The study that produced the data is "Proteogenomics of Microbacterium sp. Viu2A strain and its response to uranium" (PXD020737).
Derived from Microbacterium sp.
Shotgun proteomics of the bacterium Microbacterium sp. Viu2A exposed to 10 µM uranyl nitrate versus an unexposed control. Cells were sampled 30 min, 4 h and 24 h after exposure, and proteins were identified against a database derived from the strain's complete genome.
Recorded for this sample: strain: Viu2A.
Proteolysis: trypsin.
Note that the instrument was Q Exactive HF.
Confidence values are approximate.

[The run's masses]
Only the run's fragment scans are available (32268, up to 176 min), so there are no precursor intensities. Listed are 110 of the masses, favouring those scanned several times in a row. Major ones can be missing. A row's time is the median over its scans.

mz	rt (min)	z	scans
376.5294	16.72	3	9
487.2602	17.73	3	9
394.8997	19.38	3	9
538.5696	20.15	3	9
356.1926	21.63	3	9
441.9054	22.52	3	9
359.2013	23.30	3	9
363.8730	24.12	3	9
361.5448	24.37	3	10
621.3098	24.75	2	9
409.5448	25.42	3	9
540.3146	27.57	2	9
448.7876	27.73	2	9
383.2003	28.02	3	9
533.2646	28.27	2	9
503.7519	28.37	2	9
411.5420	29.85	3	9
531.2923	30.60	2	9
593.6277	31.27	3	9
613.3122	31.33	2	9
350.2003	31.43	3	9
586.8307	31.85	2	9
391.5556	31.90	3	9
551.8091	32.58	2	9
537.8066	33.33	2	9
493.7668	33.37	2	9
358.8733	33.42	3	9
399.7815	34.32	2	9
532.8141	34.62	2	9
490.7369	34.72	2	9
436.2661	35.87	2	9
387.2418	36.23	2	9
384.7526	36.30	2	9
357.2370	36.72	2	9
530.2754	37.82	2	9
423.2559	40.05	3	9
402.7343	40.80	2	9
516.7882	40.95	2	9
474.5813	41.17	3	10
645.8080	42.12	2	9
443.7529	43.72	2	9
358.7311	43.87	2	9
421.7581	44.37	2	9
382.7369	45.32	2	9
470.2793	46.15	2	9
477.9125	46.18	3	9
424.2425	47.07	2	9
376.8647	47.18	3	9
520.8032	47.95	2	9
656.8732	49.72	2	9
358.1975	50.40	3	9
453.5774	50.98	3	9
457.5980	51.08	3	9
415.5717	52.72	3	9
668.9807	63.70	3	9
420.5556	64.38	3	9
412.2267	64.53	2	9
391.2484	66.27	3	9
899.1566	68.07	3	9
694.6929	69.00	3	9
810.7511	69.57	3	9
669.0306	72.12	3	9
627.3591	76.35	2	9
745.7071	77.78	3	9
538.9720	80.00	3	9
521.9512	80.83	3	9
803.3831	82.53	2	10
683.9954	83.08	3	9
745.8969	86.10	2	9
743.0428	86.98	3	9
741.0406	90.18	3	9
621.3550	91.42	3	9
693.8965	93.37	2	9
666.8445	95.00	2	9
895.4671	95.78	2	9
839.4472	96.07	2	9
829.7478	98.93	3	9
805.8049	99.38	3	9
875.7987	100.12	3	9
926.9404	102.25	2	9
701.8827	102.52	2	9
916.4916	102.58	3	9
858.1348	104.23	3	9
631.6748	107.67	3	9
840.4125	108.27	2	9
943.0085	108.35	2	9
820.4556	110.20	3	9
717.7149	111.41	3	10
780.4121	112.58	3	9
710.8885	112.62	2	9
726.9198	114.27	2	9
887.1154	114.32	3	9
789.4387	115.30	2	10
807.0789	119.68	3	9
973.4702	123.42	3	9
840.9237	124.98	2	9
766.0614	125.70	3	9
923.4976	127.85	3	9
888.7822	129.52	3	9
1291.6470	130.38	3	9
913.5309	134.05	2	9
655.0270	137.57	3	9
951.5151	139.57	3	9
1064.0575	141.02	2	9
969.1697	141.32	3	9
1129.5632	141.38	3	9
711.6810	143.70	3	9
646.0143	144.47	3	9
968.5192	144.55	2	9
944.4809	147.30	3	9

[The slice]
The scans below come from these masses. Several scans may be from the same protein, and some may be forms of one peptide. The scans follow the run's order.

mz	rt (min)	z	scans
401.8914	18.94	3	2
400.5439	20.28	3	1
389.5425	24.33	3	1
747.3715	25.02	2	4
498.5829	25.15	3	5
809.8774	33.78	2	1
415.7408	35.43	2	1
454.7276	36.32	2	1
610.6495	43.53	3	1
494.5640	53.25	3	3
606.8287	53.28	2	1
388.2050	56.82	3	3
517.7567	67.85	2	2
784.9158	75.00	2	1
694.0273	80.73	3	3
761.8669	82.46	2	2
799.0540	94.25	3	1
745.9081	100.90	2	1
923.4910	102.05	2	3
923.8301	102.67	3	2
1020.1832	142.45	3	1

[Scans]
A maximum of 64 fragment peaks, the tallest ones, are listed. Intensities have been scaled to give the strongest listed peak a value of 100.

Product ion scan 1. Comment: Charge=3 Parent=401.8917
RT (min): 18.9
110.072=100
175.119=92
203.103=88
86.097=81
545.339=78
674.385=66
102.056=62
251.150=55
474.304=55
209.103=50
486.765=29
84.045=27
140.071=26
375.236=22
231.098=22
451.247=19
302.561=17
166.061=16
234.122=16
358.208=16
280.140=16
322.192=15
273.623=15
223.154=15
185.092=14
Suggested sequence: LHAAHEAVTVR (99%)
Protein: Uncharacterized protein (F6W70_14460, A0AAD3X308, Microbacterium maritypicum)
Annotated peaks:
84.045 imm E-18
86.097 imm L/I
102.056 imm E
110.072 imm H
175.119 y1
209.103 int. HA
223.154 a2
251.150 b2
280.140 int. HAA
322.192 b3
358.208 y3-17
375.236 y3
474.304 y4
545.339 y5
674.385 y6

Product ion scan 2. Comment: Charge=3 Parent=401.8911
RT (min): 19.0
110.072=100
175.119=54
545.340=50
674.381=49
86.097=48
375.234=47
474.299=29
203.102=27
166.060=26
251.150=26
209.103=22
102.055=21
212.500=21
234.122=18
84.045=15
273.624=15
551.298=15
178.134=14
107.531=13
Same precursor as scan 1 and at about the same time. Shared peaks include that scan's b2, y1, y3, y4, y5 and y6.
Suggested sequence: LHAAHEAVTVR (99%)
Protein: Uncharacterized protein (F6W70_14460, A0AAD3X308, Microbacterium maritypicum)
Annotated peaks:
84.045 imm E-18
86.097 imm L/I
102.055 imm E
110.072 imm H
175.119 y1
209.103 int. HA
251.150 b2
375.234 y3
474.299 y4
545.340 y5
674.381 y6

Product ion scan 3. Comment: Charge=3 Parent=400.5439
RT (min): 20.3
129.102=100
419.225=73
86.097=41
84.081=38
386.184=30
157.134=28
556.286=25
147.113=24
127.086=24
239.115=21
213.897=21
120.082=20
Suggested sequence: THFVAAGPGAGSK (90%)
Protein: DNA ligase (ligA1, A0A4Y4B5C3, Microbacterium maritypicum)
Annotated peaks:
84.081 imm K-17
120.082 imm F
129.102 y1-18
147.113 y1
239.115 b2
386.184 b3
419.225 y5
556.286 b5

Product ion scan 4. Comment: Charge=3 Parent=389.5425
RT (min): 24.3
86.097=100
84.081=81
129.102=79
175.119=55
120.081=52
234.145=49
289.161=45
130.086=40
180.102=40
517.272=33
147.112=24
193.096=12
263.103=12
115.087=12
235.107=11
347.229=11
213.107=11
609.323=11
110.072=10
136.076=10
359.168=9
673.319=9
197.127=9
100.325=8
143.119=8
Suggested sequence: SDRAKDFLSK (90%)
Protein: ABC-type polar-amino-acid transporter (gluA, A0A4Y4B3Q7, Microbacterium maritypicum)
Annotated peaks:
84.081 imm K-17
86.097 imm L/I
120.081 imm F
129.102 y1-18
130.086 y1-17
147.112 y1
234.145 y2
235.107 int. DF-28
263.103 int. DF
347.229 y3
359.168 b3
609.323 y5
673.319 b6

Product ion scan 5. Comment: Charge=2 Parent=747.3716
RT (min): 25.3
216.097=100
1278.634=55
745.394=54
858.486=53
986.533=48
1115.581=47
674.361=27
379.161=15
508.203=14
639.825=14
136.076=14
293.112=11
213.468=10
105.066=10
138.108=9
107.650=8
Suggested sequence: SQYEQLAEQNRK (99%)
Protein: Keratin, type I cytoskeletal 10 (KRT10, P13645, Homo sapiens) (or a close relative), a common contaminant
Annotated peaks:
136.076 imm Y
216.097 b2
293.112 int. YE
379.161 b3
508.203 b4
639.825 y10(2+)
674.361 y5
745.394 y6
858.486 y7
986.533 y8
1115.581 y9
1278.634 y10

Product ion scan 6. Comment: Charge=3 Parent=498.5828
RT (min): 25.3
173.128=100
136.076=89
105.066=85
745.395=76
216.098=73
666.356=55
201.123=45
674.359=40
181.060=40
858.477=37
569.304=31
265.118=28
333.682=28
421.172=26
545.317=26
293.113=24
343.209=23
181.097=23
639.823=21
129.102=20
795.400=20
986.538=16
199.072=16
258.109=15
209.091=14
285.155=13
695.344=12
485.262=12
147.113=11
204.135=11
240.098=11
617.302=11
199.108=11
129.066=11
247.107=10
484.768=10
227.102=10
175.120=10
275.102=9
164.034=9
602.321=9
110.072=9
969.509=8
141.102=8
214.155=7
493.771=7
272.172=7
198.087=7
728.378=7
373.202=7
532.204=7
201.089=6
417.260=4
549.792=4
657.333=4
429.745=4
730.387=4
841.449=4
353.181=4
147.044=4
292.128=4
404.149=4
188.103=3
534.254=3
The same neutral mass as scan 5, at another charge and at about the same time. Recurring here: that scan's b2, y5, y6, y7, y8 and y10(2+).
Suggested sequence: SQYEQLAEQNRK (99%)
Protein: Keratin, type I cytoskeletal 10 (KRT10, P13645, Homo sapiens) (or a close relative), a common contaminant
Annotated peaks:
129.102 y1-18
136.076 imm Y
147.113 y1
188.103 a2
198.087 b2-18
199.072 b2-17
216.098 b2
373.202 y6(2+)
417.260 y3
421.172 int. QYE
429.745 y7(2+)
484.768 y8-18(2+)
485.262 y8-17(2+)
493.771 y8(2+)
534.254 int. YEQL
545.317 y4
639.823 y10(2+)
657.333 y5-17
674.359 y5
695.344 y11-17(2+)
728.378 y6-17
745.395 y6
841.449 y7-17
858.477 y7
969.509 y8-17
986.538 y8

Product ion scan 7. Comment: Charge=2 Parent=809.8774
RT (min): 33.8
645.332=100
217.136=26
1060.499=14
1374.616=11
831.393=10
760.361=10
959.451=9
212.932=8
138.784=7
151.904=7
Suggested sequence: MIDAGATQADPGSTQR (90%)
Protein: Extracellular solute-binding protein (F6W70_16280, A0AAD3ZXR0, Microbacterium maritypicum)
Annotated peaks:
217.136 a2
645.332 y6
760.361 y7
831.393 y8
959.451 y9
1060.499 y10
1374.616 y14

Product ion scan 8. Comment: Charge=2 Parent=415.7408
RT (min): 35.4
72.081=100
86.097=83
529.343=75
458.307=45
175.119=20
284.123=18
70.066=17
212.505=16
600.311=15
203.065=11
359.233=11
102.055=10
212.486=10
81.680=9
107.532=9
Suggested sequence: DSVAVIAR (99%)
Protein: 2-oxoisovalerate dehydrogenase subunit alpha (MLI01_12640, A0A4Y4B6F8, Microbacterium maritypicum)
Annotated peaks:
72.081 imm V
86.097 imm L/I
175.119 y1
203.065 b2
284.123 b3-18
458.307 y4
529.343 y5

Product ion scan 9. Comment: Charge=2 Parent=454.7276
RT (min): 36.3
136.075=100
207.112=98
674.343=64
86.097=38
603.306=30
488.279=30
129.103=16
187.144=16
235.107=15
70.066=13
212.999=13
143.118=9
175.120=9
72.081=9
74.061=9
Suggested sequence: AYADALER (99%)
Protein: DNA ligase (ligA1, A0A4Y4B5C3, Microbacterium maritypicum)
Annotated peaks:
86.097 imm L/I
136.075 imm Y
175.120 y1
207.112 a2
235.107 b2
488.279 y4
603.306 y5
674.343 y6

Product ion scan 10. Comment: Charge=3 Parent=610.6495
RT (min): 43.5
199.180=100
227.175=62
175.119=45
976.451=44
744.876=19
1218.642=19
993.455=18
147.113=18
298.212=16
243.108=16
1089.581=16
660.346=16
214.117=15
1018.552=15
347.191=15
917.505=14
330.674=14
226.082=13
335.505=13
Suggested sequence: VNQAAQEATAIRTEAEK (99%)
Protein: Cell division initiation protein (MLI01_26730, A0A4Y4B7L8, Microbacterium maritypicum)
Annotated peaks:
147.113 y1
214.117 b2
347.191 y3
744.876 y14(2+)
917.505 y8
1018.552 y9
1089.581 y10
1218.642 y11

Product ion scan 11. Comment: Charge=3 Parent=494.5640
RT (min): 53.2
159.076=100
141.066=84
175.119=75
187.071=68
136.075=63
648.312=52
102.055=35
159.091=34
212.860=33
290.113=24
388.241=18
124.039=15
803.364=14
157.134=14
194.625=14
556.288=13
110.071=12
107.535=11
Suggested sequence: GEGSYLWDADGRR (90%)
Protein: Acetylornithine transaminase (F6W70_15670, A0AAD3X1Z7, Microbacterium maritypicum)
Annotated peaks:
102.055 imm E
136.075 imm Y
159.076 a2
159.091 imm W
175.119 y1
187.071 b2
194.625 y3(2+)
388.241 y3
556.288 y5-18
648.312 y11(2+)

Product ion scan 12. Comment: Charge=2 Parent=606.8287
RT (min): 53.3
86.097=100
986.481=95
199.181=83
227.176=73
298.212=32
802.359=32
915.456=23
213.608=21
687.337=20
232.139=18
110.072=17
Suggested sequence: ILALDNGFHGR (99%)
Protein: Acetylornithine transaminase (F6W70_15670, A0AAD3X1Z7, Microbacterium maritypicum)
Annotated peaks:
86.097 imm L/I
110.072 imm H
199.181 a2
227.176 b2
232.139 y2
298.212 b3
687.337 y6
802.359 y7
915.456 y8
986.481 y9

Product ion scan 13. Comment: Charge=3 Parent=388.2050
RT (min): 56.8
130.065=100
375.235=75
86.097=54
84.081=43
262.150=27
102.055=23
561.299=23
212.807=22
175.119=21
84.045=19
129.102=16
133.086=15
Suggested sequence: KWWTGEISR (99%)
Protein: Aspartyl/glutamyl-tRNA(Asn/Gln) amidotransferase subunit B (gatB, A0A4Y4B2E5, Microbacterium maritypicum)
Annotated peaks:
84.045 imm E-18
84.081 imm K-17
86.097 imm L/I
102.055 imm E
175.119 y1
262.150 y2
375.235 y3
561.299 y5

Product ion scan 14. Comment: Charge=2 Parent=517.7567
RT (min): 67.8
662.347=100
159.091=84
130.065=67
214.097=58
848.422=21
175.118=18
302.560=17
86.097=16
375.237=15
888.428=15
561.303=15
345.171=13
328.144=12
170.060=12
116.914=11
Compared with scan 13, this peptide measures about 128.09 Da lighter. Recurring here: that scan's y1, y3 and y5.
Suggested sequence: WWTGEISR (99%)
Protein: Aspartyl/glutamyl-tRNA(Asn/Gln) amidotransferase subunit B (gatB, A0A4Y4B2E5, Microbacterium maritypicum)
Annotated peaks:
86.097 imm L/I
159.091 imm W
175.118 y1
345.171 a2
375.237 y3
561.303 y5
662.347 y6
848.422 y7

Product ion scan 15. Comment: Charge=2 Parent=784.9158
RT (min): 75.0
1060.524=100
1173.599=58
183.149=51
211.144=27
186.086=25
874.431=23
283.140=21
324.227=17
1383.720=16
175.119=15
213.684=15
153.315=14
Suggested sequence: ANPIIWSQQAVADR (90%)
Protein: Arginine biosynthesis bifunctional protein ArgJ (argJ, A0AAJ6AQ81, Microbacterium maritypicum)
Annotated peaks:
175.119 y1
183.149 int. PI-28
186.086 b2
211.144 int. PI
283.140 b3
324.227 int. PII
874.431 y8
1060.524 y9
1173.599 y10
1383.720 y12

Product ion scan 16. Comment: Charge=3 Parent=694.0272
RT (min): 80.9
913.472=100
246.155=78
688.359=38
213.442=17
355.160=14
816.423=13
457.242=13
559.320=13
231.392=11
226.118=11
Suggested sequence: QVLEGVIAGEGNPQEVVDAR (90%)
Protein: Aspartyl/glutamyl-tRNA(Asn/Gln) amidotransferase subunit B (gatB, A0A4Y4B2E5, Microbacterium maritypicum)
Annotated peaks:
226.118 int. PQ
246.155 y2
355.160 int. PQE
457.242 y8(2+)
559.320 y5
688.359 y6
816.423 y7
913.472 y8

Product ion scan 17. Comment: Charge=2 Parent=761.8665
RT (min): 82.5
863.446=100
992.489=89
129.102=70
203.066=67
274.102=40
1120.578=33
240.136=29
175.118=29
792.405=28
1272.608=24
Suggested sequence: SDAEKEAMMLLER (99%)
Protein: ABC-type polar-amino-acid transporter (gluA, A0A4Y4B3Q7, Microbacterium maritypicum)
Annotated peaks:
175.118 y1
203.066 b2
274.102 b3
792.405 y6
863.446 y7
992.489 y8
1120.578 y9

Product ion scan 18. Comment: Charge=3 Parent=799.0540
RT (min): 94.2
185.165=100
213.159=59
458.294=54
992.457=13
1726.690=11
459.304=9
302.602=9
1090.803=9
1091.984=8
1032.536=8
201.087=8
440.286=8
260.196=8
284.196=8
Suggested sequence: VLAEYDGDRALC[+57.0215]GEAWMPTLK (90%)
Protein: Glycoside hydrolase family 13 protein (F6W70_11525, A0AAD3ZY46, Microbacterium maritypicum)
Annotated peaks:
185.165 a2
201.087 int. AE
213.159 b2
260.196 y2
284.196 b3
440.286 y4-18
458.294 y4
1091.984 y19(2+)

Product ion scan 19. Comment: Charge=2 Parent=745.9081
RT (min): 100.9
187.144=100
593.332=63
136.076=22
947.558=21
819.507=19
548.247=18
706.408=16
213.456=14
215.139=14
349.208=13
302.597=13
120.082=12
Suggested sequence: TLDDVQLLPFTTK (99%)
Protein: Phenylacetate-coenzyme A ligase (MLI01_12730, A0A4Y4B3Q9, Microbacterium maritypicum)
Annotated peaks:
120.082 imm F
187.144 a2
215.139 b2
349.208 y3
593.332 y5
706.408 y6
819.507 y7
947.558 y8

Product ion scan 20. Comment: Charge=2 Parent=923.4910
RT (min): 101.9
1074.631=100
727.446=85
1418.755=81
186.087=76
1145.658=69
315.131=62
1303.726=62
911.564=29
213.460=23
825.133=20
Suggested sequence: NAEIDGTAYALPLIASAR (90%)
Protein: Extracellular solute-binding protein (F6W70_16280, A0AAD3ZXR0, Microbacterium maritypicum)
Annotated peaks:
186.087 b2
315.131 b3
727.446 y7
911.564 y9
1074.631 y10
1145.658 y11
1303.726 y13
1418.755 y14

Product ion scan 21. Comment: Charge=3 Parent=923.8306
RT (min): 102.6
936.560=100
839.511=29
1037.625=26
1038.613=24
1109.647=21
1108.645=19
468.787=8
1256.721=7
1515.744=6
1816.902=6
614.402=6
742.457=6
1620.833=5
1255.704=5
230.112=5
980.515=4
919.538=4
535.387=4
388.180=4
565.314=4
Suggested sequence: AVSTQAATLAHVSNYFATPPQLALAAR (90%)
Protein: Acetylornithine transaminase (F6W70_15670, A0AAD3X1Z7, Microbacterium maritypicum)
Annotated peaks:
230.112 int. TQ
388.180 int. STQA
468.787 y9(2+)
614.402 y6
742.457 y7
839.511 y8
919.538 y9-17
936.560 y9
1037.625 y10
1108.645 y11
1109.647 y11 isotope
1255.704 y12
1816.902 b18-17

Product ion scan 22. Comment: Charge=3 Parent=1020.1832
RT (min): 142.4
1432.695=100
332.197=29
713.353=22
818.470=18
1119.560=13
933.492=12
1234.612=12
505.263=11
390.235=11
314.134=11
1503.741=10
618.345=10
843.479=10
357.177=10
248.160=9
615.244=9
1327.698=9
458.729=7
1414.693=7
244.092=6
Suggested sequence: ALFVNNALLDQAGVEAPTDWDSLLDAATK (90%)
Protein: Extracellular solute-binding protein (F6W70_16280, A0AAD3ZXR0, Microbacterium maritypicum)
Annotated peaks:
244.092 int. DQ
248.160 y2
314.134 int. PTD
332.197 b3
357.177 int. LDQ
390.235 y4
458.729 y9-17(2+)
505.263 y5
615.244 int. PTDWD
618.345 y6
713.353 b7-17
818.470 y8
843.479 b8
933.492 y9
1119.560 y10
1234.612 y11
1327.698 b13
1414.693 y13-18
1432.695 y13
1503.741 y14

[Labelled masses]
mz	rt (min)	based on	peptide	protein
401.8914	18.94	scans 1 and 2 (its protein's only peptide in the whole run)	LHAAHEAVTVR	Uncharacterized protein (A0AAD3X308) (rests on one peptide)
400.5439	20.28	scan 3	THFVAAGPGAGSK	ligA1
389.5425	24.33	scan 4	SDRAKDFLSK	gluA
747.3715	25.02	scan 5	SQYEQLAEQNRK	KRT10 of Homo sapiens (or a close relative), a contaminant
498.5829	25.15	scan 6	SQYEQLAEQNRK	KRT10 of Homo sapiens (or a close relative), a contaminant
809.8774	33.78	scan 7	MIDAGATQADPGSTQR	Extracellular solute-binding protein (A0AAD3ZXR0)
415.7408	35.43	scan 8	DSVAVIAR	2-oxoisovalerate dehydrogenase subunit alpha (A0A4Y4B6F8)
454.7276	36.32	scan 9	AYADALER	ligA1
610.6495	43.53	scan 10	VNQAAQEATAIRTEAEK	Cell division initiation protein (A0A4Y4B7L8)
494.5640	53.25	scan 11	GEGSYLWDADGRR	Acetylornithine transaminase (A0AAD3X1Z7)
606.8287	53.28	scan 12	ILALDNGFHGR	Acetylornithine transaminase (A0AAD3X1Z7)
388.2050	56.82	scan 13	KWWTGEISR	gatB
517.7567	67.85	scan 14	WWTGEISR	gatB
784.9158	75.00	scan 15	ANPIIWSQQAVADR	argJ
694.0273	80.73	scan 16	QVLEGVIAGEGNPQEVVDAR	gatB
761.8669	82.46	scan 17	SDAEKEAMMLLER	gluA
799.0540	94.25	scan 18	VLAEYDGDRALC[+57.0215]GEAWMPTLK	Glycoside hydrolase family 13 protein (A0AAD3ZY46)
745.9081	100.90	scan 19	TLDDVQLLPFTTK	Phenylacetate-coenzyme A ligase (A0A4Y4B3Q9)
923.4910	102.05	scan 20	NAEIDGTAYALPLIASAR	Extracellular solute-binding protein (A0AAD3ZXR0)
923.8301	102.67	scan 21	AVSTQAATLAHVSNYFATPPQLALAAR	Acetylornithine transaminase (A0AAD3X1Z7)
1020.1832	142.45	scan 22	ALFVNNALLDQAGVEAPTDWDSLLDAATK	Extracellular solute-binding protein (A0AAD3ZXR0)

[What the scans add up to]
- Scans 3 and 9: 2 peptides of DNA ligase (ligA1, A0A4Y4B5C3, Microbacterium maritypicum). These scans cover residues 199-206 and 730-742 of its 777 residues.
- Scans 4 and 17: 2 peptides of ABC-type polar-amino-acid transporter (gluA, A0A4Y4B3Q7, Microbacterium maritypicum). These scans cover residues 118-130 and 236-245 of its 249 residues.
- Scans 7, 20 and 22: 3 peptides of Extracellular solute-binding protein (F6W70_16280, A0AAD3ZXR0, Microbacterium maritypicum). These scans cover residues 135-181 and 239-254 of its 414 residues.
- Scans 11, 12 and 21: 3 peptides of Acetylornithine transaminase (F6W70_15670, A0AAD3X1Z7, Microbacterium maritypicum). These scans cover residues 26-38, 61-87 and 128-138 of its 401 residues.
- Scans 13, 14 and 16: 3 peptides of Aspartyl/glutamyl-tRNA(Asn/Gln) amidotransferase subunit B (gatB, A0A4Y4B2E5, Microbacterium maritypicum). These scans cover residues 373-381 and 418-437 of its 504 residues.